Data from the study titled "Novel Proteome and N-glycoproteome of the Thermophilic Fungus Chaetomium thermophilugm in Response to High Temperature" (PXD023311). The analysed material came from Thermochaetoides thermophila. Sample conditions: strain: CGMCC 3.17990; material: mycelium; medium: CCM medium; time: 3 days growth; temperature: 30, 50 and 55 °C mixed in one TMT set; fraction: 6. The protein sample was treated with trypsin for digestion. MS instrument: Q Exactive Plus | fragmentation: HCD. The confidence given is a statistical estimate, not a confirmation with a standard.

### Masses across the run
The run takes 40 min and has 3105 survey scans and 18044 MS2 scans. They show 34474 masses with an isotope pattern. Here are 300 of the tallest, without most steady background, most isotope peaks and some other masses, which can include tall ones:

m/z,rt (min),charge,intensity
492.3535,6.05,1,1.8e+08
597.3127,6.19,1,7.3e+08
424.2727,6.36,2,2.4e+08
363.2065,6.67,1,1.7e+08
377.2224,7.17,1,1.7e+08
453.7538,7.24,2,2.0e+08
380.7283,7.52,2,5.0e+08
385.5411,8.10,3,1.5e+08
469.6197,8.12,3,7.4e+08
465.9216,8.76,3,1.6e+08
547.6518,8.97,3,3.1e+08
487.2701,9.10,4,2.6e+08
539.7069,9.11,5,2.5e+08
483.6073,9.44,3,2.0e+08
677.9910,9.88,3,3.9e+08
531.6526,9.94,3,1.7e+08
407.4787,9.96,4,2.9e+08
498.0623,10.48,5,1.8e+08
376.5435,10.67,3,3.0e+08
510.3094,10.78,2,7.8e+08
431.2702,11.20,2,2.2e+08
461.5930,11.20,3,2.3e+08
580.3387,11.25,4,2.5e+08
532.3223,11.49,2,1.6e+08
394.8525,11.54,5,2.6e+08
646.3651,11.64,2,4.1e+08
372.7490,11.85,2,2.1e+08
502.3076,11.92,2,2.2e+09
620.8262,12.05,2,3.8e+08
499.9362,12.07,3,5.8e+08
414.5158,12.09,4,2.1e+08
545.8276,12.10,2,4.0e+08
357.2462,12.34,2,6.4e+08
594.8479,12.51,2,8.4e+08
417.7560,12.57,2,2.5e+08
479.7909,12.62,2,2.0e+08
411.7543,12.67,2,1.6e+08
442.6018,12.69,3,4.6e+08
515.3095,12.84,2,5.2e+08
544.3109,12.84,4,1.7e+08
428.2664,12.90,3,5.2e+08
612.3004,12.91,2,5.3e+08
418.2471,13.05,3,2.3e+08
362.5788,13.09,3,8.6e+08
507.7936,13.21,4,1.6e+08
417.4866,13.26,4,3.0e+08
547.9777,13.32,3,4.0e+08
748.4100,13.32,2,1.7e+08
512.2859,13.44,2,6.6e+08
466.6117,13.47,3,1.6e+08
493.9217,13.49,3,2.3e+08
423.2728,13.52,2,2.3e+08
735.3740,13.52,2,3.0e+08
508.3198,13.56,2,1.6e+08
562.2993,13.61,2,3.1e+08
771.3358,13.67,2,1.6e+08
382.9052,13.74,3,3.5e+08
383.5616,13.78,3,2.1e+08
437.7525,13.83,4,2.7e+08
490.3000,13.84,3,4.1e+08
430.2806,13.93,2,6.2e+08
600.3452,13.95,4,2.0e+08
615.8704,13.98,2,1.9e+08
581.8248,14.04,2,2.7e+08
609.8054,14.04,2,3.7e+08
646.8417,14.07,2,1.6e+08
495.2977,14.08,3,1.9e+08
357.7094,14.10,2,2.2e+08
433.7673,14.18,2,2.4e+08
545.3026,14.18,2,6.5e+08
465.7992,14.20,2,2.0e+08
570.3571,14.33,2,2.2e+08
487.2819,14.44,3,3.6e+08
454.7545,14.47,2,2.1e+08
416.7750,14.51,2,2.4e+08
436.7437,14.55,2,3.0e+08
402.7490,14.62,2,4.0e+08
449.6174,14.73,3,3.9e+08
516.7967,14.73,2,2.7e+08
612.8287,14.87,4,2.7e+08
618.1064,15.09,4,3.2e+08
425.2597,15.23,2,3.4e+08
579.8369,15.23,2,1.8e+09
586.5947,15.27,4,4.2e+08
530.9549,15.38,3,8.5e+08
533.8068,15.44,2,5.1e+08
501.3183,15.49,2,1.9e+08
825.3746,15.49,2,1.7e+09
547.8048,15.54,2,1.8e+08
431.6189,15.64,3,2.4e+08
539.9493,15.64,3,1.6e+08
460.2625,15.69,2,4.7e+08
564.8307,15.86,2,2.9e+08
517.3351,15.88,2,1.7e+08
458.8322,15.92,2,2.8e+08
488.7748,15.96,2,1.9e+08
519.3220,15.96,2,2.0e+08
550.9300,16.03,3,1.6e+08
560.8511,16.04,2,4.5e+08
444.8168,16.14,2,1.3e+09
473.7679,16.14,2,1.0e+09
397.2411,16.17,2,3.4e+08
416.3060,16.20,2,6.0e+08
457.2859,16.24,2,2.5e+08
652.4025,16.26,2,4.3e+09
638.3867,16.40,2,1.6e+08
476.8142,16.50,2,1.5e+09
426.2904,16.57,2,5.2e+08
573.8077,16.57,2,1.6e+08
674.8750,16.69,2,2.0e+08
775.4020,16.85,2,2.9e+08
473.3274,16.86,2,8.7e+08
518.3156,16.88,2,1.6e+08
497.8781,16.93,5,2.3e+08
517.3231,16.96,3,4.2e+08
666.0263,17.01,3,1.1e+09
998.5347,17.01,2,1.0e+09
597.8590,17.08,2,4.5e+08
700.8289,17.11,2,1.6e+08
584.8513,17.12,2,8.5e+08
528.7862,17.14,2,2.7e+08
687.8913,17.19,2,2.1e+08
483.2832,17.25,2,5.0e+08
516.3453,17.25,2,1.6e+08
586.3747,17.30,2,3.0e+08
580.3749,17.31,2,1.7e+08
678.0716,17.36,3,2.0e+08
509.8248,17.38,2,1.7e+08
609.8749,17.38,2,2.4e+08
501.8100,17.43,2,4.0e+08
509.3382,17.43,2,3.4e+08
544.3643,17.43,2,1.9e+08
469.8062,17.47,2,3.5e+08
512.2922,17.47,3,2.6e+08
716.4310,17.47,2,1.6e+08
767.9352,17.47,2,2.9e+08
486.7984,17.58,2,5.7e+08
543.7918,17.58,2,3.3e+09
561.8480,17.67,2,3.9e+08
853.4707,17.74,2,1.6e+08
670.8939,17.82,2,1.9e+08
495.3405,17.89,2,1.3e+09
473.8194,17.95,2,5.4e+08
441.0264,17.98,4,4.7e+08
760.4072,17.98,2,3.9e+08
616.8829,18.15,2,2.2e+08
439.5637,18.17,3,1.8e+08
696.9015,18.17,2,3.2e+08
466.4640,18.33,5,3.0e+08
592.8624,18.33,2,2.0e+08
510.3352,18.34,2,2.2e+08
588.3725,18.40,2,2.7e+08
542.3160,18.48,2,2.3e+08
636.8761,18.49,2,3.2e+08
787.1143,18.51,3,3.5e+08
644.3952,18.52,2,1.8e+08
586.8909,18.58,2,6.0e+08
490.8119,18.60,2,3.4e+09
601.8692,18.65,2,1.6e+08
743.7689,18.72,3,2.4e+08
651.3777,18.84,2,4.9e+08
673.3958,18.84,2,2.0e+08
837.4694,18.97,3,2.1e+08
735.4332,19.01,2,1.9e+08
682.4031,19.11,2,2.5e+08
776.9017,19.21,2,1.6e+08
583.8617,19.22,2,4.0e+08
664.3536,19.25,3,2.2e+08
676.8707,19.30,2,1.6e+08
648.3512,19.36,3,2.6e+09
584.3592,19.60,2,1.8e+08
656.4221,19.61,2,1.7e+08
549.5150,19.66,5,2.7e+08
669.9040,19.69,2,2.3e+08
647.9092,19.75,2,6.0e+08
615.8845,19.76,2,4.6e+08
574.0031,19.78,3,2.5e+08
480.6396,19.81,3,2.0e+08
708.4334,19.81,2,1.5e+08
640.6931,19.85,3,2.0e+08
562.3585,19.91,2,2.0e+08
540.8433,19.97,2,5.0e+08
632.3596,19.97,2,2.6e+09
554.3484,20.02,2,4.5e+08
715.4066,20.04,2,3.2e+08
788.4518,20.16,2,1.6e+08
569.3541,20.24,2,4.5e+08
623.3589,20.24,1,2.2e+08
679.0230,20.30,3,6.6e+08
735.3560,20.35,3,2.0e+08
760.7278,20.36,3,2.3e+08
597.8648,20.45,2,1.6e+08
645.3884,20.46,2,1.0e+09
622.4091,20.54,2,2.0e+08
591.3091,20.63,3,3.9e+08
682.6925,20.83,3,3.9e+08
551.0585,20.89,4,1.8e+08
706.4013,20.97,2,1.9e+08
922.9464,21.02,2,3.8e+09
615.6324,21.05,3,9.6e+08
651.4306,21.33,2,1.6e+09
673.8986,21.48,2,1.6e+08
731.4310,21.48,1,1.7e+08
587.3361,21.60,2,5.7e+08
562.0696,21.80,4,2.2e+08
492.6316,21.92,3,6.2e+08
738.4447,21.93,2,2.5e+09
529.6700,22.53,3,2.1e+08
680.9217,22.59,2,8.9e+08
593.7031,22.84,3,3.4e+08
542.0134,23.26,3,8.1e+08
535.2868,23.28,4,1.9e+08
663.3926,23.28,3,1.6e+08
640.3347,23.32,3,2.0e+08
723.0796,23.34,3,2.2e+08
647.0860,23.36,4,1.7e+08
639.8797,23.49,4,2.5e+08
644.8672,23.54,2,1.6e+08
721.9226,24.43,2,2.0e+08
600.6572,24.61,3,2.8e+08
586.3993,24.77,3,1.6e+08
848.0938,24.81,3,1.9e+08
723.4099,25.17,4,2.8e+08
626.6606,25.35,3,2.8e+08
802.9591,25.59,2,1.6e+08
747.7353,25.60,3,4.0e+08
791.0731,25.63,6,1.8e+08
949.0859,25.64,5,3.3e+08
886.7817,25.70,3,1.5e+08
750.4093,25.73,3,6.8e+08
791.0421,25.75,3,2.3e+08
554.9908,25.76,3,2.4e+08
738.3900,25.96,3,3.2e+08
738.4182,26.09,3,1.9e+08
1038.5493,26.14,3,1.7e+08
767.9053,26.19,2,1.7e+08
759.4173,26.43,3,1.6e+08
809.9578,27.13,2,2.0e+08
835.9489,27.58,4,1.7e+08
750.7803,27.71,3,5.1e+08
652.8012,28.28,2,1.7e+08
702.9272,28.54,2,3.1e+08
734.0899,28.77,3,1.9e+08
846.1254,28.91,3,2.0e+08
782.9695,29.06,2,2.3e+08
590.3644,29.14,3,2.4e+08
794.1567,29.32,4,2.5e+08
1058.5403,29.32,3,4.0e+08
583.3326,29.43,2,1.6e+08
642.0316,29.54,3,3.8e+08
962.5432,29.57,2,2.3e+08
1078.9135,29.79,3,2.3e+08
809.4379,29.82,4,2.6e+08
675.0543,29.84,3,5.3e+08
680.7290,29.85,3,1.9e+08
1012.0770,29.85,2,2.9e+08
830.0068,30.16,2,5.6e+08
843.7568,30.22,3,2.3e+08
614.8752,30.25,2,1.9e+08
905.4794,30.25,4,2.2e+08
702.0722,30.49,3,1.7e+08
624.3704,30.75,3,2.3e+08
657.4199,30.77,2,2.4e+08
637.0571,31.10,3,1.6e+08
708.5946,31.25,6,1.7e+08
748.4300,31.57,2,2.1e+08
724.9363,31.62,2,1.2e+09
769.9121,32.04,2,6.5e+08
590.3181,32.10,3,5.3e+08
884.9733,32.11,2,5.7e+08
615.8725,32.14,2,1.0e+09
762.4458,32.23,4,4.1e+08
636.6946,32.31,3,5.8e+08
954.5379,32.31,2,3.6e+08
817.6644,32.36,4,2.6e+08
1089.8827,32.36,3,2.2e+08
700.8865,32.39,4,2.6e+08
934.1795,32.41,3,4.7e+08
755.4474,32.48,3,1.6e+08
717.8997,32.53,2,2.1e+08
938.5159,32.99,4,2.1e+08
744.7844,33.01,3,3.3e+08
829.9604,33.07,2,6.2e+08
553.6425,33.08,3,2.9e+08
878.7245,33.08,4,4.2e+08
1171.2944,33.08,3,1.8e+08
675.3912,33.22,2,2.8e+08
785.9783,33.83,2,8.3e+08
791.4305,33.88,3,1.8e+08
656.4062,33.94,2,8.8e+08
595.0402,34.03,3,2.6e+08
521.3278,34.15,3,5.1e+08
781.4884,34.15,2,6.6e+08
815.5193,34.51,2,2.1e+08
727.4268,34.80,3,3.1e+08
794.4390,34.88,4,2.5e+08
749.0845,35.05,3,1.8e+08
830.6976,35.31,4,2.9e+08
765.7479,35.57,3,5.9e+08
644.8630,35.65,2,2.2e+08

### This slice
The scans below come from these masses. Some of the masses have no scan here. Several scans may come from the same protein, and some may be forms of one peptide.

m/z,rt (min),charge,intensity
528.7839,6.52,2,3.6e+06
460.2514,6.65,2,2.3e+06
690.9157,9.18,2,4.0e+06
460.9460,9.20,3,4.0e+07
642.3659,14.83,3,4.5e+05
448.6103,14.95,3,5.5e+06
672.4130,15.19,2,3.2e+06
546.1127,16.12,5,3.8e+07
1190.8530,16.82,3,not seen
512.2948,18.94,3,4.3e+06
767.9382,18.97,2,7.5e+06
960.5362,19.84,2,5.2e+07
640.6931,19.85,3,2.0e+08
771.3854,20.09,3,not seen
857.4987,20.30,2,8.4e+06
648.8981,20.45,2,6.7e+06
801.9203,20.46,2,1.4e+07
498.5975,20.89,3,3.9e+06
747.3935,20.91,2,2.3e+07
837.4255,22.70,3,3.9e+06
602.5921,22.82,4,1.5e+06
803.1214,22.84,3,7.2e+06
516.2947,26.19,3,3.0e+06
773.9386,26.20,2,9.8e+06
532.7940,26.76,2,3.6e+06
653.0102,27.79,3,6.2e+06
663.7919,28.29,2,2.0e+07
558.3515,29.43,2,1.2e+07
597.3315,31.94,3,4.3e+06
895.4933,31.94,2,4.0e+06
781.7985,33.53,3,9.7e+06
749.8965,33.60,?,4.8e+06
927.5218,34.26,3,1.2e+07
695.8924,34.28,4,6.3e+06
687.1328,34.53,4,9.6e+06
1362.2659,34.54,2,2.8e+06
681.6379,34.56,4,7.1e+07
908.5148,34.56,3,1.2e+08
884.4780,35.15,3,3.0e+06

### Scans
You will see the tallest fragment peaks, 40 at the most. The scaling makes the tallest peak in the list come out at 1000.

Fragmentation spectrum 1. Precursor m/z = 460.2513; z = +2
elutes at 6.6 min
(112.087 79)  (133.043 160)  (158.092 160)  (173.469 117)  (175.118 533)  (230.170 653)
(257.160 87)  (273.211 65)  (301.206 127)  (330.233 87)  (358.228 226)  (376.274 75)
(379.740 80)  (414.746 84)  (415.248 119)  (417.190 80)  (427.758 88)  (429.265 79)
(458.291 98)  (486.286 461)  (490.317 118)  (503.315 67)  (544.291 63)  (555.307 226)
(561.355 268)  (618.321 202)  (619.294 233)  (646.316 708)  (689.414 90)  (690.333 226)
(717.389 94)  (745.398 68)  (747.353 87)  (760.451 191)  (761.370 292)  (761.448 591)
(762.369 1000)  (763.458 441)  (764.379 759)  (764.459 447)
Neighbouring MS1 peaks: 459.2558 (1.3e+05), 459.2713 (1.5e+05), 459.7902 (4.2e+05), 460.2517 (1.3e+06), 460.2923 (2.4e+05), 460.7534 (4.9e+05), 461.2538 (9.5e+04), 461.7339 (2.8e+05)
Ions assigned: y1 at 175.118; y6 at 619.294; b1 at 301.206; b2 at 358.228; b3 at 415.248; b4 at 486.286; b5 at 646.316; y1-NH3 at 158.092; y2-NH3 at 257.160; y3-NH3 at 417.190; a1 at 273.211; a2 at 330.233; a4 at 458.291; a5 at 618.321; R-NH3 immonium at 112.087; C(cam) immonium at 133.043; whole tag at 230.170
Plausible peptides: {"[TMT6plex]-AGGAC[Carbamidomethyl]VR": 0.99}

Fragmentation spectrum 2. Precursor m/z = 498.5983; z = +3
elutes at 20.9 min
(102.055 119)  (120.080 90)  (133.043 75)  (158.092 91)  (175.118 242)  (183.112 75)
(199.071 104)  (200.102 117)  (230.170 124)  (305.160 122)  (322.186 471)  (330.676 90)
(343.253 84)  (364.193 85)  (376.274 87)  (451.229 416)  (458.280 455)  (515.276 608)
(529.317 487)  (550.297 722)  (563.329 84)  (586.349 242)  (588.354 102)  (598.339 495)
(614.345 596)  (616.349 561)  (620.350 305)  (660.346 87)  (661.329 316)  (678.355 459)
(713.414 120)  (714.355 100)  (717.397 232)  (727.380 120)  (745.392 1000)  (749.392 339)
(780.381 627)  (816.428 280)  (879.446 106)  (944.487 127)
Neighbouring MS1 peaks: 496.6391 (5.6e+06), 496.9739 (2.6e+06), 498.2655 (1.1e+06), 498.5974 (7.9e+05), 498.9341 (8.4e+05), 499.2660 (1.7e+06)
Ions assigned: y1 at 175.118; y2 at 322.186; y3 at 451.229; y4 at 550.297; y5 at 678.355; y6 at 749.392; b1 at 343.253; b2 at 458.280; b3 at 529.317; b4 at 616.349; b5 at 745.392; b6 at 816.428; b7 at 944.487; y1-NH3 at 158.092; y2-NH3 at 305.160; y5-H2O at 660.346; y5-NH3 at 661.329; y5-H2O²⁺ at 330.676; b4-H2O at 598.339; b5-H2O at 727.380; a4 at 588.354; a5 at 717.397; int. AQ at 200.102; E immonium at 102.055; F immonium at 120.080; whole tag at 230.170
Plausible peptides: {"[TMT6plex]-LDASEAQVEFR": 0.99}

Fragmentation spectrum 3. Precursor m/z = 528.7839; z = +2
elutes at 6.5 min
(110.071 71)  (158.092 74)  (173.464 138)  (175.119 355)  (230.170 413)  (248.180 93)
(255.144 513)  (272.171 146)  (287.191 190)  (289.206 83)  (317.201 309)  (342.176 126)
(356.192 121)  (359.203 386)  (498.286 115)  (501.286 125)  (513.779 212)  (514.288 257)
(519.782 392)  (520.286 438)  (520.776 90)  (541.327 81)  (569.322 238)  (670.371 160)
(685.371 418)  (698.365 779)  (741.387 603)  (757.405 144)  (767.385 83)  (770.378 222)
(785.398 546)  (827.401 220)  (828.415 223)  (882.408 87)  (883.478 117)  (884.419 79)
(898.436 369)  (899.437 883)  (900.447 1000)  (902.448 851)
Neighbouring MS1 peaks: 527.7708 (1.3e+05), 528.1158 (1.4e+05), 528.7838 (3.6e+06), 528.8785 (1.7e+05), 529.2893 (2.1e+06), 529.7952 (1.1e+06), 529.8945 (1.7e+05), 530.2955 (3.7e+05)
Ions assigned: y1 at 175.119; y2 at 272.171; y3 at 359.203; y7 at 770.378; b1 at 287.191; b3 at 498.286; b4 at 569.322; b5 at 698.365; b6 at 785.398; y1-NH3 at 158.092; y2-NH3 at 255.144; y3-NH3 at 342.176; b6-H2O at 767.385; a4 at 541.327; a5 at 670.371; a6 at 757.405; prec-H2O²⁺ at 519.782; whole tag at 230.170; prec-H2O²⁺ iso1 at 520.286
Plausible peptides: {"[TMT6plex]-GPNAESPR": 0.99}

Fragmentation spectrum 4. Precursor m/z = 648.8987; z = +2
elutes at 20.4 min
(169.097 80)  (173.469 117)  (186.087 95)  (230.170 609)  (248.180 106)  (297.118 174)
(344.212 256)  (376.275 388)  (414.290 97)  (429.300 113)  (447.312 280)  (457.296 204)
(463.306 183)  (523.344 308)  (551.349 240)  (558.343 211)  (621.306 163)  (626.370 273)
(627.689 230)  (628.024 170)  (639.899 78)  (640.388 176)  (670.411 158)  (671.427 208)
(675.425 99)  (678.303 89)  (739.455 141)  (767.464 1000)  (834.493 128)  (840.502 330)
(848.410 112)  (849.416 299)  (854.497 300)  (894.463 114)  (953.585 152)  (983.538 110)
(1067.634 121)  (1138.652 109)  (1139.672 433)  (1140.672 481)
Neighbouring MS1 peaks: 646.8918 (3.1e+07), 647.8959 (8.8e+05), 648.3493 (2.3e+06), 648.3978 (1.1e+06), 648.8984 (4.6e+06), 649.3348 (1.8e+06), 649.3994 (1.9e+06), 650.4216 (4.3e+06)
Ions assigned: y1 at 376.275; y2 at 463.306; y3 at 626.370; y4 at 739.455; y5 at 840.502; y6 at 953.585; b1 at 344.212; b2 at 457.296; b3 at 558.343; b4 at 671.427; b5 at 834.493; a2 at 429.300; prec-H2O²⁺ at 639.899; prec-NH3²⁺ at 640.388; whole tag at 230.170
Plausible peptides: {"[TMT6plex]-NITLYSK[TMT6plex]": 0.99}

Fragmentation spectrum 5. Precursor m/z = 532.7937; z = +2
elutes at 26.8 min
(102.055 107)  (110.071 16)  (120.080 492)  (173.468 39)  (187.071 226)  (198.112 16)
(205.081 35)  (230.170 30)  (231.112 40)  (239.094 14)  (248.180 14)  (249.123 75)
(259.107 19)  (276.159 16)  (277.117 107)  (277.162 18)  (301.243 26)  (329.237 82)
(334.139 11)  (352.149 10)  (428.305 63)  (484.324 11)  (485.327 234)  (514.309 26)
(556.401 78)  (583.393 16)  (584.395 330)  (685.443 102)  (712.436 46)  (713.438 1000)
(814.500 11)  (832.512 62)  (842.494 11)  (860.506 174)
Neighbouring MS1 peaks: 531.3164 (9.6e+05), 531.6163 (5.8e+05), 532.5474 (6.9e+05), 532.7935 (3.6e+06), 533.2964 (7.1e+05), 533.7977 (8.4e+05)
Ions assigned: y2 at 205.081; y3 at 352.149; b1 at 329.237; b2 at 428.305; b3 at 485.327; b4 at 584.395; b5 at 713.438; b6 at 860.506; y2-H2O at 187.071; y3-H2O at 334.139; b6-H2O at 842.494; a1 at 301.243; a4 at 556.401; a5 at 685.443; a6 at 832.512; int. EF-CO at 249.123; int. EF-H2O at 259.107; int. EF at 277.117; E immonium at 102.055; F immonium at 120.080; whole tag at 230.170
Plausible peptides: {"[TMT6plex]-VVGVEFEG": 0.99}

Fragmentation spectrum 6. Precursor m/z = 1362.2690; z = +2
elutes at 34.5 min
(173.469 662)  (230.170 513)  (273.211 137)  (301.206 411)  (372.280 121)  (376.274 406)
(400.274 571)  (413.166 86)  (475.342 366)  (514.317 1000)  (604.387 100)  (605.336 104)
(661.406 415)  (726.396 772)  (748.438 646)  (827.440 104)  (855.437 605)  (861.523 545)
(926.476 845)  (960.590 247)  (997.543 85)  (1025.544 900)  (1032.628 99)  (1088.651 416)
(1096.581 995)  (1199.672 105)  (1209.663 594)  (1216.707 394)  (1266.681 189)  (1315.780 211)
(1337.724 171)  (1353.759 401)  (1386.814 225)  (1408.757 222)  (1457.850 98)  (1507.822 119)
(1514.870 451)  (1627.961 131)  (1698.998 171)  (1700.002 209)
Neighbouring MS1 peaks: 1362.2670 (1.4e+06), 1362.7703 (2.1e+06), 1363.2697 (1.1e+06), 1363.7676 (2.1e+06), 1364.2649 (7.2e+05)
Ions assigned: y1 at 376.274; y2 at 475.342; y3 at 604.387; y4 at 661.406; y5 at 748.438; y6 at 861.523; y7 at 960.590; y9 at 1088.651; y10 at 1216.707; y11 at 1315.780; y12 at 1386.814; y13 at 1457.850; y14 at 1514.870; y15 at 1627.961; y16 at 1698.998; b1 at 301.206; b2 at 400.274; b3 at 514.317; b5 at 726.396; b6 at 855.437; b7 at 926.476; b8 at 1025.544; b9 at 1096.581; b10 at 1209.663; b11 at 1266.681; b12 at 1337.724; b13 at 1408.757; b14 at 1507.822; y10-NH3 at 1199.672; a1 at 273.211; a2 at 372.280; a6 at 827.440; a8 at 997.543; prec-NH3²⁺ at 1353.759; int. PDEA at 413.166; whole tag at 230.170; y16 iso1 at 1700.002
Plausible peptides: {"[TMT6plex]-AVNPDEAVAIGAAVQGAVLSGEVK[TMT6plex]": 0.99}

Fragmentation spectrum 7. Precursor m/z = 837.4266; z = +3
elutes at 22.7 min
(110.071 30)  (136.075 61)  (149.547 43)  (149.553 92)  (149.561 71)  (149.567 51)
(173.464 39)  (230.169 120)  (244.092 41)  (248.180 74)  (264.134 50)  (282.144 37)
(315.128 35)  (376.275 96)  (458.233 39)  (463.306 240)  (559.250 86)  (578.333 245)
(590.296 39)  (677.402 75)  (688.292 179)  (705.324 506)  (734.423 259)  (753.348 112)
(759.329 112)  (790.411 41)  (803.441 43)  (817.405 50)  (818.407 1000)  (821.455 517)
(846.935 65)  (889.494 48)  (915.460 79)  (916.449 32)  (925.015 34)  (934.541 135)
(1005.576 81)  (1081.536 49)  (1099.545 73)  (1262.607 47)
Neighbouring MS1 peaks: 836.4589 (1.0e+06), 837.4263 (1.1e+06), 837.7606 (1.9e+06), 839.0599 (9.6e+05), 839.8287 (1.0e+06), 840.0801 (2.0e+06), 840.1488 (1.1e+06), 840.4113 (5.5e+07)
Ions assigned: y1 at 376.275; y2 at 463.306; y3 at 578.333; y4 at 677.402; y5 at 734.423; y6 at 821.455; y7 at 934.541; y8 at 1005.576; y14²⁺ at 846.935; b4 at 590.296; b5 at 705.324; b6 at 818.407; b7 at 915.460; b9 at 1099.545; b10 at 1262.607; y6-H2O at 803.441; b9-H2O at 1081.536; a6 at 790.411; int. NE at 244.092; int. PPS-H2O at 264.134; int. PPS at 282.144; int. NEA at 315.128; int. PPSYN at 559.250; int. PPSYNE at 688.292; Y immonium at 136.075; whole tag at 230.169
Plausible peptides: {"[TMT6plex]-GTSDDLPPSYNEAISGVDSK[TMT6plex]": 0.99}

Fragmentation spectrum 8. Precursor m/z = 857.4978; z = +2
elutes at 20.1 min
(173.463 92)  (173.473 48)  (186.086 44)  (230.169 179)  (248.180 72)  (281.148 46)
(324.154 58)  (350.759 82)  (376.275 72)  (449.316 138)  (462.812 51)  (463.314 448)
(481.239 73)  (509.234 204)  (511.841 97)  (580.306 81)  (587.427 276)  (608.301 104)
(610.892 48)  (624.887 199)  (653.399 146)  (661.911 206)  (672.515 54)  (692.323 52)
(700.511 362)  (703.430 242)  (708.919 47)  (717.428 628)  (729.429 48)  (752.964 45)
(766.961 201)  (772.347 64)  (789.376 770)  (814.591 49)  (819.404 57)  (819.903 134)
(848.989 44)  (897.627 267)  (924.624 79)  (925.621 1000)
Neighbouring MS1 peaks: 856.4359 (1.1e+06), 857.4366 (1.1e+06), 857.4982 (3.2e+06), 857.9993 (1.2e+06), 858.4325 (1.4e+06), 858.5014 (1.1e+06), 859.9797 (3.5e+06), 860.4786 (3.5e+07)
Ions assigned: -
Plausible peptides: no reliable match

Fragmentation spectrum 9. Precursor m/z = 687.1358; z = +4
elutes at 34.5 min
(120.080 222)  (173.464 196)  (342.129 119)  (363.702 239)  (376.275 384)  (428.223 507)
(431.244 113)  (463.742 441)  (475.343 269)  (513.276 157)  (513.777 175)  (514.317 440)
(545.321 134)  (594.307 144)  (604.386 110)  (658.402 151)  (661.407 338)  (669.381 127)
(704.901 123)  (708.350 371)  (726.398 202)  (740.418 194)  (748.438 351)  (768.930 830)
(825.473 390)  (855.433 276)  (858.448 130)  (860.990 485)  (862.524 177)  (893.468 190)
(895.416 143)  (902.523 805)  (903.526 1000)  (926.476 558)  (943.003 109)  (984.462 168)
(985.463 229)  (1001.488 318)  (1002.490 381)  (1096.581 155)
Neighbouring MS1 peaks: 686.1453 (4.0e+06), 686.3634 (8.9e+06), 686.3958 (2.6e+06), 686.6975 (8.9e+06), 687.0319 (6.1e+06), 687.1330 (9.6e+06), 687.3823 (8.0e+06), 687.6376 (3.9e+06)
Ions assigned: -
Plausible peptides: no confident match

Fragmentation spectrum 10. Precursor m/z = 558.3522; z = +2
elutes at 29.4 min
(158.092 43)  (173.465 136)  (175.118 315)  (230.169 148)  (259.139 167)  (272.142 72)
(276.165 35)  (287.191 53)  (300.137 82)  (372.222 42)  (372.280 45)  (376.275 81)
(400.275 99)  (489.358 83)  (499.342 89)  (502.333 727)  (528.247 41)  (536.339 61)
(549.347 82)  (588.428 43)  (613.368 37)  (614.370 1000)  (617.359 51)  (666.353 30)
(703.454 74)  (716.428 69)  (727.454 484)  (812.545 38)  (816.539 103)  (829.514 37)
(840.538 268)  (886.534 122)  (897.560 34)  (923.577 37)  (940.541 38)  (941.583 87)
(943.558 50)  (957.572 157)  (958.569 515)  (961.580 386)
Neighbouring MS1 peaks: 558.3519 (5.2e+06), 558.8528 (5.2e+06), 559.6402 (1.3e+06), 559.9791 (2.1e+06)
Ions assigned: y1 at 175.118; y2 at 276.165; y4 at 502.333; y5 at 617.359; y6 at 716.428; y7 at 829.514; b1 at 287.191; b2 at 400.275; b3 at 499.342; b4 at 614.370; b5 at 727.454; b6 at 840.538; b7 at 941.583; y1-NH3 at 158.092; y2-NH3 at 259.139; y3-NH3 at 372.222; b7-H2O at 923.577; a2 at 372.280; a6 at 812.545; prec-H2O²⁺ at 549.347; whole tag at 230.169
Plausible peptides: {"[TMT6plex]-GLVDLLTR": 0.99}

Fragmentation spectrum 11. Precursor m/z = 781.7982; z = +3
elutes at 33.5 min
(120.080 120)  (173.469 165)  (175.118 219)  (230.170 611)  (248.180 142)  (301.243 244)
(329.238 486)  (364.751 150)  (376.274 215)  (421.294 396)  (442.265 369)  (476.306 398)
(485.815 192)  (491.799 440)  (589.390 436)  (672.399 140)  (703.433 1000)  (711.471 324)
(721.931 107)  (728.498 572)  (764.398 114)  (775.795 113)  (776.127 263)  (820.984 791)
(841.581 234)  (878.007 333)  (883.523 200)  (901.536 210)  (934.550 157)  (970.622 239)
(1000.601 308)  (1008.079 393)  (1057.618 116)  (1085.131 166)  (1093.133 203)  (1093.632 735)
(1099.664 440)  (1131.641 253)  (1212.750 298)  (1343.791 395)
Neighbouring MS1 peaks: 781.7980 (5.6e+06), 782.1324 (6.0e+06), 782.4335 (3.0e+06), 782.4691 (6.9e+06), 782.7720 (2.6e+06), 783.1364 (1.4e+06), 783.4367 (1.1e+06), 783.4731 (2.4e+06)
Ions assigned: y1 at 175.118; y4 at 728.498; y4²⁺ at 364.751; y5 at 841.581; y5²⁺ at 421.294; y6 at 970.622; y6²⁺ at 485.815; y7 at 1099.664; y8 at 1212.750; y9 at 1343.791; y9²⁺ at 672.399; y10²⁺ at 721.931; y12²⁺ at 820.984; y13²⁺ at 878.007; y14²⁺ at 934.550; y15²⁺ at 1008.079; b1 at 329.238; b2 at 476.306; b3 at 589.390; b4 at 703.433; b6 at 901.536; b7 at 1000.601; b8 at 1131.641; b15²⁺ at 1085.131; y4-NH3 at 711.471; b6-H2O at 883.523; a1 at 301.243; prec-H2O³⁺ at 775.795; prec-NH3³⁺ at 776.127; F immonium at 120.080; whole tag at 230.170
Plausible peptides: {"[TMT6plex]-VFLNPTVMIEELPVK[TMT6plex]R": 0.99}

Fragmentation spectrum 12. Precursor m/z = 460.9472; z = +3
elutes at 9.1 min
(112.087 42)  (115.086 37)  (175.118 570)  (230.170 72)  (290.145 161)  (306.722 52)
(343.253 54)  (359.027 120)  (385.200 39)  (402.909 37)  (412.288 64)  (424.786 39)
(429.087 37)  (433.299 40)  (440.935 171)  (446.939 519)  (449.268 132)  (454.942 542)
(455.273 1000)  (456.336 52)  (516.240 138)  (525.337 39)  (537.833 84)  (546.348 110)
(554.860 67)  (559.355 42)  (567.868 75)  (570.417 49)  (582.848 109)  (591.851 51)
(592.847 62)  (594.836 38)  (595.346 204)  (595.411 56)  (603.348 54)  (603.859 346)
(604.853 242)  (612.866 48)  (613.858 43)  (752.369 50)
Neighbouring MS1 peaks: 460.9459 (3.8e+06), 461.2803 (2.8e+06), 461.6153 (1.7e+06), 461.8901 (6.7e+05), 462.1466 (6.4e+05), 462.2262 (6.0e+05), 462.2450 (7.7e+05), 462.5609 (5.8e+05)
Ions assigned: y1 at 175.118; y2 at 290.145; y4 at 516.240; y6²⁺ at 385.200; b1 at 343.253; b2 at 456.336; b3²⁺ at 306.722; b5²⁺ at 433.299; b7²⁺ at 546.348; b8²⁺ at 603.859; y6-NH3 at 752.369; b3-NH3 at 595.411; b5-NH3²⁺ at 424.786; b7-NH3²⁺ at 537.833; b8-NH3²⁺ at 595.346; prec-H2O³⁺ at 454.942; prec-NH3³⁺ at 455.273; R-NH3 immonium at 112.087; whole tag at 230.170
Plausible peptides: {"[TMT6plex]-LLRPRPEDR": 0.99}

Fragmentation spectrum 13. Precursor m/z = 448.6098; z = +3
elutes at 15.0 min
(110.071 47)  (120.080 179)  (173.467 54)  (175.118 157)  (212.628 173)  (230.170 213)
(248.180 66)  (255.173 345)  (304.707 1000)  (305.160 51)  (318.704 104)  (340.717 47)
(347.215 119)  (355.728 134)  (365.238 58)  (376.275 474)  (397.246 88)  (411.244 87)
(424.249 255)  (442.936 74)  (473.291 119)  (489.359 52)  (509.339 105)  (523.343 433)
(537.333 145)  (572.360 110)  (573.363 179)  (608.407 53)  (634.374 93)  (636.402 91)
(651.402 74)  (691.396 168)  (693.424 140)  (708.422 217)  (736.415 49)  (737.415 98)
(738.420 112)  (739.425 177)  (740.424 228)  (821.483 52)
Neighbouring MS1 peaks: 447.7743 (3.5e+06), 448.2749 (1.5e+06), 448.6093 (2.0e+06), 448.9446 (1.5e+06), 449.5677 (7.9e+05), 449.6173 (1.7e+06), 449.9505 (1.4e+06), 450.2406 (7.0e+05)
Ions assigned: y1 at 376.275; y2 at 523.343; y3 at 651.402; y4 at 708.422; b1 at 424.249; b1²⁺ at 212.628; b2 at 537.333; b3 at 636.402; b3²⁺ at 318.704; b4 at 693.424; b4²⁺ at 347.215; b5 at 821.483; b5²⁺ at 411.244; y3-NH3 at 634.374; y4-NH3 at 691.396; a2 at 509.339; a3 at 608.407; prec-NH3³⁺ at 442.936; H immonium at 110.071; F immonium at 120.080; whole tag at 230.170
Plausible peptides: {"[TMT6plex]-H[Carbamidomethyl]LVGQFK[TMT6plex]": 0.90}

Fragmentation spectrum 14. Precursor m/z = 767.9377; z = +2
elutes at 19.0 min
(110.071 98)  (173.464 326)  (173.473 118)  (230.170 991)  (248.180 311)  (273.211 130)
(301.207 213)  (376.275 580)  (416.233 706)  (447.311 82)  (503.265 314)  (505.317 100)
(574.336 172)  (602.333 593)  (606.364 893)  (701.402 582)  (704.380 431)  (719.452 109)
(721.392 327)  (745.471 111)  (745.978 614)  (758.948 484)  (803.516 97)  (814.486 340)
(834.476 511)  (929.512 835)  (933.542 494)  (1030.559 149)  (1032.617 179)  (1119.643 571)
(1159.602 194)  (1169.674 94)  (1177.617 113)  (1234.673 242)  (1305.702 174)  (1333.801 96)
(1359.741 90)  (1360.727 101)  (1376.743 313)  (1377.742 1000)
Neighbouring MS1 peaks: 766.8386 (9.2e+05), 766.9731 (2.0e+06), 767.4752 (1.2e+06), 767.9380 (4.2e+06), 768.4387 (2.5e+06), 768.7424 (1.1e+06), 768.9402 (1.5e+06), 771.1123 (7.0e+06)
Ions assigned: y1 at 376.275; y2 at 505.317; y3 at 606.364; y4 at 721.392; y5 at 834.476; y6 at 933.542; y7 at 1032.617; y8 at 1119.643; y9 at 1234.673; b1 at 301.207; b2 at 416.233; b3 at 503.265; b4 at 602.333; b5 at 701.402; b6 at 814.486; b7 at 929.512; b8 at 1030.559; b9 at 1159.602; a1 at 273.211; a4 at 574.336; whole tag at 230.170
Plausible peptides: {"[TMT6plex]-ADSVVLDTEK[TMT6plex]": 0.99}

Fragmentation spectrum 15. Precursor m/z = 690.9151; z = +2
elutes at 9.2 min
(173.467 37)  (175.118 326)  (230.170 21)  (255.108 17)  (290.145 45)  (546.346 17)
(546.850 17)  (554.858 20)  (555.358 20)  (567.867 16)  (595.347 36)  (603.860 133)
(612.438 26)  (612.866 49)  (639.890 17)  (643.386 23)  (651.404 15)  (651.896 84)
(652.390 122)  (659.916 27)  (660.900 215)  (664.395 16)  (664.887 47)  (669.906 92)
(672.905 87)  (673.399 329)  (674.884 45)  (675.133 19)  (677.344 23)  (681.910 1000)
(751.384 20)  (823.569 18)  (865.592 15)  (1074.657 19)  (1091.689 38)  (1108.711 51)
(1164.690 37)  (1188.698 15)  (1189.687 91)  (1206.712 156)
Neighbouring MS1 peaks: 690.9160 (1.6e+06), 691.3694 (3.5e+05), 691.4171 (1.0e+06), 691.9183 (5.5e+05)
The same neutral mass as scan 12, at another charge and at about the same time. Shared peaks include that scan's b7²⁺, b8²⁺, y1 and y2.
Ions assigned: y1 at 175.118; y2 at 290.145; b3 at 612.438; b5 at 865.592; b7 at 1091.689; b7²⁺ at 546.346; b8 at 1206.712; b8²⁺ at 603.860; y6-H2O at 751.384; b7-NH3 at 1074.657; b8-H2O at 1188.698; b8-NH3 at 1189.687; b8-NH3²⁺ at 595.347; prec-H2O²⁺ at 681.910; whole tag at 230.170; b7²⁺ iso1 at 546.850
Plausible peptides: {"[TMT6plex]-LLRPRPEDR": 0.95}

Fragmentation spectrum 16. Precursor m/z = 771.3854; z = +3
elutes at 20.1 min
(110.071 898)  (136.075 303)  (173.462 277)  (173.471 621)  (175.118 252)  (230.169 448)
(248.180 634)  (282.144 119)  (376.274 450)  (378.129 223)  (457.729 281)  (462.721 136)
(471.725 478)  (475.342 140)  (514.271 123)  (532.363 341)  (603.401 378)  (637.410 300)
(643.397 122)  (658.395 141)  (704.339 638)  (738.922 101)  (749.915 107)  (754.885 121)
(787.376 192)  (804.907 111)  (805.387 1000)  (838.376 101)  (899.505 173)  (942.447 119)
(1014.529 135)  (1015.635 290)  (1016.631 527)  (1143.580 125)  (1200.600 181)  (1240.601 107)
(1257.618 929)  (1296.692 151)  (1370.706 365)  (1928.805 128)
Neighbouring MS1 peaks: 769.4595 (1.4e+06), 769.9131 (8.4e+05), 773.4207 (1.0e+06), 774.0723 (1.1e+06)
Ions assigned: y1 at 175.118; y5 at 637.410; y7 at 899.505; y8 at 1014.529; y9 at 1143.580; y10 at 1200.600; y11 at 1257.618; y12 at 1370.706; y14²⁺ at 804.907; b5 at 704.339; b6 at 805.387; b7 at 942.447; b7²⁺ at 471.725; b14²⁺ at 838.376; y11-NH3 at 1240.601; b6-H2O at 787.376; b7-H2O²⁺ at 462.721; int. DFD at 378.129; H immonium at 110.071; whole tag at 230.169
Plausible peptides: {"[TMT6plex]-STNGDTHLGGEDFDIHLVR": 0.99}

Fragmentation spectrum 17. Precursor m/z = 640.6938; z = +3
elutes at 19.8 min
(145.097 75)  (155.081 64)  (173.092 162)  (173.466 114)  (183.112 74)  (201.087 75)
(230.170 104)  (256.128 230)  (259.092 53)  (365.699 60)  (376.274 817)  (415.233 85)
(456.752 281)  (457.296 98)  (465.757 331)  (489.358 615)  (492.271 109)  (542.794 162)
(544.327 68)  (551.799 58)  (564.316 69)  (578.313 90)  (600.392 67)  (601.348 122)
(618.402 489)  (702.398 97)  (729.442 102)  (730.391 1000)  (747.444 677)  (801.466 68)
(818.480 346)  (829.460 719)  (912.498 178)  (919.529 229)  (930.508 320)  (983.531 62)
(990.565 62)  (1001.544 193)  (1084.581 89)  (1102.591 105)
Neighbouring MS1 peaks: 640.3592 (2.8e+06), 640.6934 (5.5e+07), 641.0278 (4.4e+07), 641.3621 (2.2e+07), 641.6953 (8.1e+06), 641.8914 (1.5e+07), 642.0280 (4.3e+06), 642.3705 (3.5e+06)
Ions assigned: y1 at 376.274; y2 at 489.358; y3 at 618.402; y4 at 747.444; y5 at 818.480; y6 at 919.529; y7 at 990.565; b2 at 457.296; b3 at 544.327; b4 at 601.348; b5 at 730.391; b6 at 829.460; b7 at 930.508; b8 at 1001.544; b9 at 1102.591; y3-H2O at 600.392; b7-H2O at 912.498; b8-H2O at 983.531; b9-H2O at 1084.581; a5 at 702.398; a6 at 801.466; int. TA-CO at 145.097; int. TA-H2O at 155.081; int. TA at 173.092; int. AE at 201.087; int. EE at 259.092; whole tag at 230.170
Plausible peptides: {"[TMT6plex]-VQSGEVTATAEEIK[TMT6plex]": 0.99}

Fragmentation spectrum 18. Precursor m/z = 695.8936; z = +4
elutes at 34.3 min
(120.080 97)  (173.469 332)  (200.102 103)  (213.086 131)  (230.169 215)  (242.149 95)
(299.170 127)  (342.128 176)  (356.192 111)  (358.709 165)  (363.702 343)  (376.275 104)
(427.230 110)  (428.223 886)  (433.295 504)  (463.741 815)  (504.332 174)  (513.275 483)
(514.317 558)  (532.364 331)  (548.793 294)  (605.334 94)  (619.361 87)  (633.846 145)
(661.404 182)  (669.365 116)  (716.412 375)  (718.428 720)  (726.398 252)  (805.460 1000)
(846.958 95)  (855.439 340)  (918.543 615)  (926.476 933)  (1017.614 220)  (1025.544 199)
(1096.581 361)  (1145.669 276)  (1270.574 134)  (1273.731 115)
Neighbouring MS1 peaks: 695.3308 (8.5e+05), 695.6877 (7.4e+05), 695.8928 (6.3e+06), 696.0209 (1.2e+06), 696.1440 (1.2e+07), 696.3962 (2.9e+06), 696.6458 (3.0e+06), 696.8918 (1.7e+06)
Ions assigned: y1 at 376.275; y3 at 661.404; y4 at 718.428; y5 at 805.460; y6 at 918.543; y7 at 1017.614; y9 at 1145.669; y10 at 1273.731; b3 at 514.317; b5 at 726.398; b6 at 855.439; b7 at 926.476; b8 at 1025.544; b9 at 1096.581; int. GAA at 200.102; int. PD at 213.086; int. AVA at 242.149; int. AVQ at 299.170; int. PDE at 342.128; int. AVQG at 356.192; whole tag at 230.169
Plausible peptides: {"[TMT6plex]-AVNPDEAVAIGAAVQGAVLSGE[Carbamidomethyl]VK[TMT6plex]": 0.35}

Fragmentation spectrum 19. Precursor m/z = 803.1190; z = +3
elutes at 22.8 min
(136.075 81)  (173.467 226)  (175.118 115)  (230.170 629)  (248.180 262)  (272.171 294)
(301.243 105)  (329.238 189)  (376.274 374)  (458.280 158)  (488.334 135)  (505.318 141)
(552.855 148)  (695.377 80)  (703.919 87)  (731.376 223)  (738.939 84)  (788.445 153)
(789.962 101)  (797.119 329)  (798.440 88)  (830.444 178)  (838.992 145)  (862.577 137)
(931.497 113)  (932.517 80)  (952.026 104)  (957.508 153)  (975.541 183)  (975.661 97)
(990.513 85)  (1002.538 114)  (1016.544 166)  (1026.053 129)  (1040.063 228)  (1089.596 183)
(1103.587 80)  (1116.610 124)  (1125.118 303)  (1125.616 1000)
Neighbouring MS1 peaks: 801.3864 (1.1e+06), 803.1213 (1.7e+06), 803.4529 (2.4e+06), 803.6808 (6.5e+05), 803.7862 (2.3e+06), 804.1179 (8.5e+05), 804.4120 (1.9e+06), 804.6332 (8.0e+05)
Ions assigned: y1 at 376.274; y2 at 505.318; y3 at 862.577; y4 at 975.661; y4²⁺ at 488.334; y5²⁺ at 552.855; y9²⁺ at 738.939; y11²⁺ at 838.992; y14²⁺ at 975.541; y15²⁺ at 1040.063; b1 at 329.238; b2 at 458.280; b5 at 731.376; b6 at 830.444; b7 at 931.497; b8 at 1002.538; b9 at 1103.587; b14²⁺ at 952.026; b15²⁺ at 1016.544; a1 at 301.243; prec-H2O³⁺ at 797.119; whole tag at 230.170
Plausible peptides: {"[TMT6plex]-VQ[Deamidated]SGEVTATAEEIK[TMT6plex]EK[TMT6plex]": 0.99}

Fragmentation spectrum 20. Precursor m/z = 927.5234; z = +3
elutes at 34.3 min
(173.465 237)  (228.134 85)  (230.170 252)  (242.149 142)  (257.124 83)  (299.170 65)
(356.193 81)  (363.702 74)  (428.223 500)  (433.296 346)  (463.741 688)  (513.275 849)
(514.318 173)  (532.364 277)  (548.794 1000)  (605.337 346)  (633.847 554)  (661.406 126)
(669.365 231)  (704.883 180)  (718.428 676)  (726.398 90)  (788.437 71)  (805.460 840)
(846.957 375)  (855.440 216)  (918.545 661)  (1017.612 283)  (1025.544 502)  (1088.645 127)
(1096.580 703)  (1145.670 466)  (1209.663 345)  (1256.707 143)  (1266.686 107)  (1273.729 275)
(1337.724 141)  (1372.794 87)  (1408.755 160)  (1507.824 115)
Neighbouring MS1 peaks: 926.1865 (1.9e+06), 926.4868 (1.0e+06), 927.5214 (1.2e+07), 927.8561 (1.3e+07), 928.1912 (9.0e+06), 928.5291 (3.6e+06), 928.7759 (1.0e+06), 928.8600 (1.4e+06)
Ions assigned: -
Plausible peptides: no peptide assigned

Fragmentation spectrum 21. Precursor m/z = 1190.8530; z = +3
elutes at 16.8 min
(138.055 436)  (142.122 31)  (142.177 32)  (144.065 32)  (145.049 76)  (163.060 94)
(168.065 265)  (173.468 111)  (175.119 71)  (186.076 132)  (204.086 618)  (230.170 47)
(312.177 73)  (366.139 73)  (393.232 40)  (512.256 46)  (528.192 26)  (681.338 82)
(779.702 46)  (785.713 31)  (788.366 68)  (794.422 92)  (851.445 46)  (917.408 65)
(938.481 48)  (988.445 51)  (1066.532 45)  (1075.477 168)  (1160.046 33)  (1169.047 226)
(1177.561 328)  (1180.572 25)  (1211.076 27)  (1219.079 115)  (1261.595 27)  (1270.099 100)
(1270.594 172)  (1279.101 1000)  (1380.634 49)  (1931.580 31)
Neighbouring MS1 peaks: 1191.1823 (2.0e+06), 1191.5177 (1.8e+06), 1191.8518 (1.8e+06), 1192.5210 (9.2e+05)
Ions assigned: y1 at 175.119; y2 at 312.177; y4 at 512.256; y6 at 788.366; y7 at 917.408; y8 at 988.445; y9 at 1075.477; b1 at 393.232; b4 at 681.338; b5 at 794.422; b6 at 851.445; b7 at 938.481; b8 at 1066.532; b9 at 1180.572; oxonium HexNAc fragment at 138.055; oxonium HexNAc fragment at 144.065; oxonium HexNAc-2H2O at 168.065; oxonium HexNAc-H2O at 186.076; oxonium HexNAc at 204.086; oxonium HexHexNAc at 366.139; oxonium Hex2HexNAc at 528.192; Y0²⁺ at 1177.561; Y1²⁺ at 1279.101; Y2²⁺ at 1380.634; whole tag at 230.170
Plausible peptides: {"[TMT6plex]-YSNSLGSQN[Glycan:HexNAc2Hex5]VSAEFEAEHR": 0.90}

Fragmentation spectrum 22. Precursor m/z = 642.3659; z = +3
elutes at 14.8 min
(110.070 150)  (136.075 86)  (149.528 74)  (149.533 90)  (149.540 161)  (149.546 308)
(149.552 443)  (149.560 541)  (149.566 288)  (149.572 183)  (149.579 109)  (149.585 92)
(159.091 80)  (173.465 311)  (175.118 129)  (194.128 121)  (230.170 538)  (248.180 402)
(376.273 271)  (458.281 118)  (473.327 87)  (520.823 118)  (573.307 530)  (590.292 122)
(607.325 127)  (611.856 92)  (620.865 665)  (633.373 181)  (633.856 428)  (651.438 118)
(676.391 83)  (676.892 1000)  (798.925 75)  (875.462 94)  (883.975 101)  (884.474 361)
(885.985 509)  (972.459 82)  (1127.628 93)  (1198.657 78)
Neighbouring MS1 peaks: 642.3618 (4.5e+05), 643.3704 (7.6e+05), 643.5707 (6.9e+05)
Ions assigned: y1 at 376.273; y7²⁺ at 676.892; y9²⁺ at 798.925; b2 at 458.281; b3 at 573.307; Y immonium at 136.075; whole tag at 230.170
Plausible peptides: {"[TMT6plex]-VEDPK[TMT6plex]TEYEK[TMT6plex]": 0.90}

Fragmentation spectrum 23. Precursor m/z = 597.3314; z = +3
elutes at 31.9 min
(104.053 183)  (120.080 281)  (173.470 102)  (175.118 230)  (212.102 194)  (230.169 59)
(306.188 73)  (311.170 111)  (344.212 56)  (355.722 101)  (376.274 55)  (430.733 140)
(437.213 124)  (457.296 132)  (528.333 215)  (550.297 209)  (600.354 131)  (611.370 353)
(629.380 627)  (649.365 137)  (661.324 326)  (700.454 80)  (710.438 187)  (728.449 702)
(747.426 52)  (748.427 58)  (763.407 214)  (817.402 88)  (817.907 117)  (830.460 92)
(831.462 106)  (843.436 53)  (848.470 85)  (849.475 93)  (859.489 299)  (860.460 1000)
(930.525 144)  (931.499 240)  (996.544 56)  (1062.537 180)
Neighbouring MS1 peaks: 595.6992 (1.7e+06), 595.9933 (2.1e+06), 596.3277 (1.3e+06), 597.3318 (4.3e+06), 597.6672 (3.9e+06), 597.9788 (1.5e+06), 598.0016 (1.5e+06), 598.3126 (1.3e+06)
Ions assigned: y1 at 175.118; y3 at 437.213; y4 at 550.297; y5 at 649.365; y6 at 763.407; y7 at 860.460; y7²⁺ at 430.733; y8 at 931.499; y9 at 1062.537; b1 at 344.212; b2 at 457.296; b3 at 528.333; b4 at 629.380; b5 at 728.449; b6 at 859.489; b7 at 930.525; y7-NH3 at 843.436; b4-H2O at 611.370; b5-H2O at 710.438; a5 at 700.454; int. PN at 212.102; int. PNV at 311.170; M immonium at 104.053; F immonium at 120.080; whole tag at 230.169
Plausible peptides: {"[TMT6plex]-NLATVMAPNVLFDR": 0.99}

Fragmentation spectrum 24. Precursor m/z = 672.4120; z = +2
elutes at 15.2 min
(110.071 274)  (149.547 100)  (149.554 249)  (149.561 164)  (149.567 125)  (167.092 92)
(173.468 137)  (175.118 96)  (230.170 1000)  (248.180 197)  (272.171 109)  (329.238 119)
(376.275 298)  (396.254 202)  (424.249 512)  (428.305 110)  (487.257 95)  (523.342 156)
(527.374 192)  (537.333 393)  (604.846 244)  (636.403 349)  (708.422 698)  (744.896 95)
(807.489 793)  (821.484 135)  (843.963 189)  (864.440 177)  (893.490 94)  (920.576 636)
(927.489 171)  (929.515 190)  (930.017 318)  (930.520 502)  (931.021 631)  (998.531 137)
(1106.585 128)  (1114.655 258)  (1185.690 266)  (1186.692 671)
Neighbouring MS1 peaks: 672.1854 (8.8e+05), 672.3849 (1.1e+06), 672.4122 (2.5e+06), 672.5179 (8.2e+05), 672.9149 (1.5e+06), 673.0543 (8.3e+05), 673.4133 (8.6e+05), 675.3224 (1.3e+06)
Same neutral mass as scan 13, at another charge and at about the same time. Recurring here: that scan's b1, b2, b3, b5, y1, y2 and y4.
Ions assigned: y1 at 376.275; y2 at 523.342; y4 at 708.422; y5 at 807.489; y6 at 920.576; b1 at 424.249; b2 at 537.333; b3 at 636.403; b5 at 821.484; a1 at 396.254; H immonium at 110.071; whole tag at 230.170
Plausible peptides: {"[TMT6plex]-H[Carbamidomethyl]LVGQFK[TMT6plex]": 0.90}

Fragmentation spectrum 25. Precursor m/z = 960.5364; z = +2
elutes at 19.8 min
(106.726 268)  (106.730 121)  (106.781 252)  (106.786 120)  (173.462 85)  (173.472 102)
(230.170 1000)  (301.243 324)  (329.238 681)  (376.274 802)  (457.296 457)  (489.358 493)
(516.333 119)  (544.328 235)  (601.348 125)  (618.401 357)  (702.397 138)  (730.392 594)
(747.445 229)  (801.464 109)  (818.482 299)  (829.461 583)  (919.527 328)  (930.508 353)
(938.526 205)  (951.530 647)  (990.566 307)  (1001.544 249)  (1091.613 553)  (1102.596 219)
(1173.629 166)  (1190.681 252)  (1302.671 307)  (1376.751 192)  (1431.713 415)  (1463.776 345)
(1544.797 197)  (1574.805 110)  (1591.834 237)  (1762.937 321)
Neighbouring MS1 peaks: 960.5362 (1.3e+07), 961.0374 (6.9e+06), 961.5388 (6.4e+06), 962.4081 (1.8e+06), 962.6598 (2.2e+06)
Same neutral mass as scan 17, at another charge and at about the same time. Recurring here: scan 17's b9, y1, y2, y3, y4, y5, y6 and y7.
Ions assigned: y1 at 376.274; y2 at 489.358; y3 at 618.401; y4 at 747.445; y5 at 818.482; y6 at 919.527; y7 at 990.566; y8 at 1091.613; y9 at 1190.681; y11 at 1376.751; y12 at 1463.776; y13 at 1591.834; b1 at 329.238; b2 at 457.296; b3 at 544.328; b4 at 601.348; b5 at 730.392; b6 at 829.461; b7 at 930.508; b8 at 1001.544; b9 at 1102.596; b10 at 1173.629; b11 at 1302.671; b12 at 1431.713; b13 at 1544.797; y13-NH3 at 1574.805; a1 at 301.243; a3 at 516.333; a5 at 702.397; a6 at 801.464; prec-H2O²⁺ at 951.530; whole tag at 230.170
Plausible peptides: {"[TMT6plex]-VQSGEVTATAEEIK[TMT6plex]": 0.99}

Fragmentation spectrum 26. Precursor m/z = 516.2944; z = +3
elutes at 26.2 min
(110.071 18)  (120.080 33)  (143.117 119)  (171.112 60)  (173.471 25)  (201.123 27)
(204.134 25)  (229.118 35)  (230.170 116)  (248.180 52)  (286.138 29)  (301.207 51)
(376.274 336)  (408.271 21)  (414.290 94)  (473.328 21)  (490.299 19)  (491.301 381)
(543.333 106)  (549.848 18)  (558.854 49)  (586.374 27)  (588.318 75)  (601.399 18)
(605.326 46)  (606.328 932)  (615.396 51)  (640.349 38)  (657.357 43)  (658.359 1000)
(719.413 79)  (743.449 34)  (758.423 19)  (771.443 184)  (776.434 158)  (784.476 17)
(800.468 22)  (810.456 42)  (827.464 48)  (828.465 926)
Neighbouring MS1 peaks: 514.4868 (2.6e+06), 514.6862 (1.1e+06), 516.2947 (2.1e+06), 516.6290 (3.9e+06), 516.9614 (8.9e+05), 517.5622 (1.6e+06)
Ions assigned: y1 at 376.274; y2 at 491.301; y3 at 606.328; y4 at 719.413; y5 at 776.434; b1 at 301.207; b2 at 414.290; b3 at 543.333; b4 at 658.359; b5 at 771.443; b6 at 828.465; y3-H2O at 588.318; y5-H2O at 758.423; b4-H2O at 640.349; b6-H2O at 810.456; a5 at 743.449; a6 at 800.468; int. LG-CO at 143.117; int. LG at 171.112; int. DL-CO at 201.123; int. DL at 229.118; int. DLG at 286.138; whole tag at 230.170
Plausible peptides: {"[TMT6plex]-ALEDLGLDDK[TMT6plex]": 0.99}

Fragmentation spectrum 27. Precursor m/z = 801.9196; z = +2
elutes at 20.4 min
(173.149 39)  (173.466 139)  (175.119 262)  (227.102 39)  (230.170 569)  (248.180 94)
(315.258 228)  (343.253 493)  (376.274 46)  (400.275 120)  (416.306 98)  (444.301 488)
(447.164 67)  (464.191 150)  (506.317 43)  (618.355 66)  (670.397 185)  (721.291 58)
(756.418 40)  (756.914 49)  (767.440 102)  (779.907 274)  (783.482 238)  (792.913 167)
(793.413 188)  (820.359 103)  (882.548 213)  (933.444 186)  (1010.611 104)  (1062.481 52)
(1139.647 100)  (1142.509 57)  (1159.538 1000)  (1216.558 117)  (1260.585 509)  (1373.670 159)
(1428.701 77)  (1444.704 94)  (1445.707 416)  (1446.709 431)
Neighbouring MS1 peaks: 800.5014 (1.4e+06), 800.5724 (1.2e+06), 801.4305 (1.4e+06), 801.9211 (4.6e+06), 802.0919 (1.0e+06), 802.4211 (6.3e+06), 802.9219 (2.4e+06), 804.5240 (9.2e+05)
Ions assigned: y1 at 175.119; y3 at 464.191; y5 at 721.291; y6 at 820.359; y7 at 933.444; y8 at 1062.481; y9 at 1159.538; y10 at 1260.585; b1 at 343.253; b2 at 444.301; b4 at 670.397; b5 at 783.482; b6 at 882.548; b7 at 1010.611; b8 at 1139.647; y3-NH3 at 447.164; y9-NH3 at 1142.509; a1 at 315.258; a2 at 416.306; prec-H2O²⁺ at 792.913; prec-NH3²⁺ at 793.413; int. PE at 227.102; whole tag at 230.170
Plausible peptides: {"[TMT6plex]-LTPELVQEC[Carbamidomethyl]ER": 0.99}

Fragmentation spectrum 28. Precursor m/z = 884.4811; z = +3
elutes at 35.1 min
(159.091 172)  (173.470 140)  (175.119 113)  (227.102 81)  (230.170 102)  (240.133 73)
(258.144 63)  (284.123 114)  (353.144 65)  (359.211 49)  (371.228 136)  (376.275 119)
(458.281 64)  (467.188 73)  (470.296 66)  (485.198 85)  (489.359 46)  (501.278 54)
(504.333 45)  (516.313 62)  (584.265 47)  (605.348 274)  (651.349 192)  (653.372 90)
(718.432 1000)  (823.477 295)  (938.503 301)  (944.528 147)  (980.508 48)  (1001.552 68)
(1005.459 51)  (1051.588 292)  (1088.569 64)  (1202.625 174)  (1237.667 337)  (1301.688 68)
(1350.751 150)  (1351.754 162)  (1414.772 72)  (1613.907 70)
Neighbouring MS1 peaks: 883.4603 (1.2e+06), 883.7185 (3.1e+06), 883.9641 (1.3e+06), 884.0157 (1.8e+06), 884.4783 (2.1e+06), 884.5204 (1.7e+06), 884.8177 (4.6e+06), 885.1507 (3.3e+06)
Ions assigned: y1 at 175.119; y4 at 516.313; y5 at 653.372; y7 at 823.477; y8 at 938.503; y9 at 1051.588; y10 at 1237.667; y11 at 1350.751; b1 at 359.211; b2 at 458.281; b3 at 605.348; b4 at 718.432; b6 at 944.528; b7 at 1001.552; b9 at 1202.625; b10 at 1301.688; b11 at 1414.772; int. PE at 227.102; int. PEG at 284.123; int. PEGSN at 485.198; int. PEGSNV at 584.265; W immonium at 159.091; whole tag at 230.170; y11 iso1 at 1351.754
Plausible peptides: {"[TMT6plex]-EVFLPEGSNVLWLN[Deamidated]GLHLIDR": 0.99}

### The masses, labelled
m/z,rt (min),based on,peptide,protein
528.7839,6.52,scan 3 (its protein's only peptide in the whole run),[TMT6plex]-GPNAESPR,C2H2-type domain-containing protein (G0S0A4) (rests on one peptide)
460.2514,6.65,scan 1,[TMT6plex]-AGGAC[Carbamidomethyl]VR,Zn(2)-C6 fungal-type domain-containing protein (G0S4N9)
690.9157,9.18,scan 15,[TMT6plex]-LLRPRPEDR,calcium/calmodulin-dependent protein kinase (G0SCM6)
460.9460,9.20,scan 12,[TMT6plex]-LLRPRPEDR,calcium/calmodulin-dependent protein kinase (G0SCM6)
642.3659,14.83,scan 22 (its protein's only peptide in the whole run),[TMT6plex]-VEDPK[TMT6plex]TEYEK[TMT6plex],Phosphatidate cytidylyltransferase (G0SG19) (rests on one peptide)
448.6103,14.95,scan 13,[TMT6plex]-H[Carbamidomethyl]LVGQFK[TMT6plex],"Iron-sulfur cluster biogenesis chaperone, mitochondrial (G0S5V3)"
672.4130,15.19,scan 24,[TMT6plex]-H[Carbamidomethyl]LVGQFK[TMT6plex],"Iron-sulfur cluster biogenesis chaperone, mitochondrial (G0S5V3)"
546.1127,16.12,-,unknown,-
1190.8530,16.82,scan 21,[TMT6plex]-YSNSLGSQN[Glycan:HexNAc2Hex5]VSAEFEAEHR,UDP-glucose-glycoprotein glucosyltransferase-like protein (G0SB58)
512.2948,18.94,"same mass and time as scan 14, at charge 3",[TMT6plex]-ADSVVLDTEK[TMT6plex],"Iron-sulfur cluster biogenesis chaperone, mitochondrial (G0S5V3)"
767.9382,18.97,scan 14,[TMT6plex]-ADSVVLDTEK[TMT6plex],"Iron-sulfur cluster biogenesis chaperone, mitochondrial (G0S5V3)"
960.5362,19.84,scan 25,[TMT6plex]-VQSGEVTATAEEIK[TMT6plex],"Iron-sulfur cluster biogenesis chaperone, mitochondrial (G0S5V3)"
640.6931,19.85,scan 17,[TMT6plex]-VQSGEVTATAEEIK[TMT6plex],"Iron-sulfur cluster biogenesis chaperone, mitochondrial (G0S5V3)"
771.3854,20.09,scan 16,[TMT6plex]-STNGDTHLGGEDFDIHLVR,"Iron-sulfur cluster biogenesis chaperone, mitochondrial (G0S5V3)"
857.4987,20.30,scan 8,unknown,-
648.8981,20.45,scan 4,[TMT6plex]-NITLYSK[TMT6plex],Transcriptional regulatory protein (G0S6W3)
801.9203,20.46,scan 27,[TMT6plex]-LTPELVQEC[Carbamidomethyl]ER,Zn(2)-C6 fungal-type domain-containing protein (G0S4N9)
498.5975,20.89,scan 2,[TMT6plex]-LDASEAQVEFR,Transcriptional regulatory protein (G0S6W3)
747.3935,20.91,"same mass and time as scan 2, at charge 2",[TMT6plex]-LDASEAQVEFR,Transcriptional regulatory protein (G0S6W3)
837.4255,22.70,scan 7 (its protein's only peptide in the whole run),[TMT6plex]-GTSDDLPPSYNEAISGVDSK[TMT6plex],Uncharacterized protein (G0S371) (rests on one peptide)
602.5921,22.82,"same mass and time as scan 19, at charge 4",[TMT6plex]-VQ[Deamidated]SGEVTATAEEIK[TMT6plex]EK[TMT6plex],"Iron-sulfur cluster biogenesis chaperone, mitochondrial (G0S5V3)"
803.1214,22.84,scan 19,[TMT6plex]-VQ[Deamidated]SGEVTATAEEIK[TMT6plex]EK[TMT6plex],"Iron-sulfur cluster biogenesis chaperone, mitochondrial (G0S5V3)"
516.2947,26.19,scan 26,[TMT6plex]-ALEDLGLDDK[TMT6plex],UDP-glucose-glycoprotein glucosyltransferase-like protein (G0SB58)
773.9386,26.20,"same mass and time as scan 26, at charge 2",[TMT6plex]-ALEDLGLDDK[TMT6plex],UDP-glucose-glycoprotein glucosyltransferase-like protein (G0SB58)
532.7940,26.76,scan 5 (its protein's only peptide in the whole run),[TMT6plex]-VVGVEFEG,GTPase-activating protein gyp2-like protein (G0RZW8) (rests on one peptide)
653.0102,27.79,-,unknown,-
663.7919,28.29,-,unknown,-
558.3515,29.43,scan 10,[TMT6plex]-GLVDLLTR,UDP-glucose-glycoprotein glucosyltransferase-like protein (G0SB58)
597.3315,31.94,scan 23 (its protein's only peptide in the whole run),[TMT6plex]-NLATVMAPNVLFDR,Putative GTPase-activating protein (G0S0C4) (rests on one peptide)
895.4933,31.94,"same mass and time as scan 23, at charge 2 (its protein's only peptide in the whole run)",[TMT6plex]-NLATVMAPNVLFDR,Putative GTPase-activating protein (G0S0C4) (rests on one peptide)
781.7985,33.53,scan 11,[TMT6plex]-VFLNPTVMIEELPVK[TMT6plex]R,UDP-glucose-glycoprotein glucosyltransferase-like protein (G0SB58)
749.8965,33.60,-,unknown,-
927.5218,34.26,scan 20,unknown,-
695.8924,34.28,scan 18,[TMT6plex]-AVNPDEAVAIGAAVQGAVLSGE[Carbamidomethyl]VK[TMT6plex] (only a guess),"Iron-sulfur cluster biogenesis chaperone, mitochondrial (G0S5V3), if the peptide is right"
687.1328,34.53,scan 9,unknown,-
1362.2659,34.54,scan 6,[TMT6plex]-AVNPDEAVAIGAAVQGAVLSGEVK[TMT6plex],"Iron-sulfur cluster biogenesis chaperone, mitochondrial (G0S5V3)"
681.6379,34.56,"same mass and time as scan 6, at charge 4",[TMT6plex]-AVNPDEAVAIGAAVQGAVLSGEVK[TMT6plex],"Iron-sulfur cluster biogenesis chaperone, mitochondrial (G0S5V3)"
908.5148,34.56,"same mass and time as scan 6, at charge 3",[TMT6plex]-AVNPDEAVAIGAAVQGAVLSGEVK[TMT6plex],"Iron-sulfur cluster biogenesis chaperone, mitochondrial (G0S5V3)"
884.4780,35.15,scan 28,[TMT6plex]-EVFLPEGSNVLWLN[Deamidated]GLHLIDR,UDP-glucose-glycoprotein glucosyltransferase-like protein (G0SB58)

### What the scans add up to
- Scans 1 and 27: 2 peptides of Zn(2)-C6 fungal-type domain-containing protein (CTHT_0031690, G0S4N9, Chaetomium thermophilum). These scans cover residues 12-18 and 104-114 of its 683 residues.
- Scans 2 and 4: 2 peptides of Transcriptional regulatory protein (CTHT_0027090, G0S6W3, Chaetomium thermophilum). These scans cover residues 66-72 and 248-258 of its 296 residues.
- Scans 6, 13, 14, 16, 17, 19, 24 and 25: 6 peptides of Iron-sulfur cluster biogenesis chaperone, mitochondrial (CTHT_0033740, G0S5V3, Chaetomium thermophilum). These scans cover residues 254-279, 398-421, 573-582 and 613-628 of its 663 residues. Scan 18 may belong here too.
- Scans 10, 11, 21, 26 and 28: 5 peptides of UDP-glucose-glycoprotein glucosyltransferase-like protein (CTHT_0048990, G0SB58, Chaetomium thermophilum). These scans cover residues 321-339, 343-363, 369-376, 843-852 and 943-958 of its 1509 residues.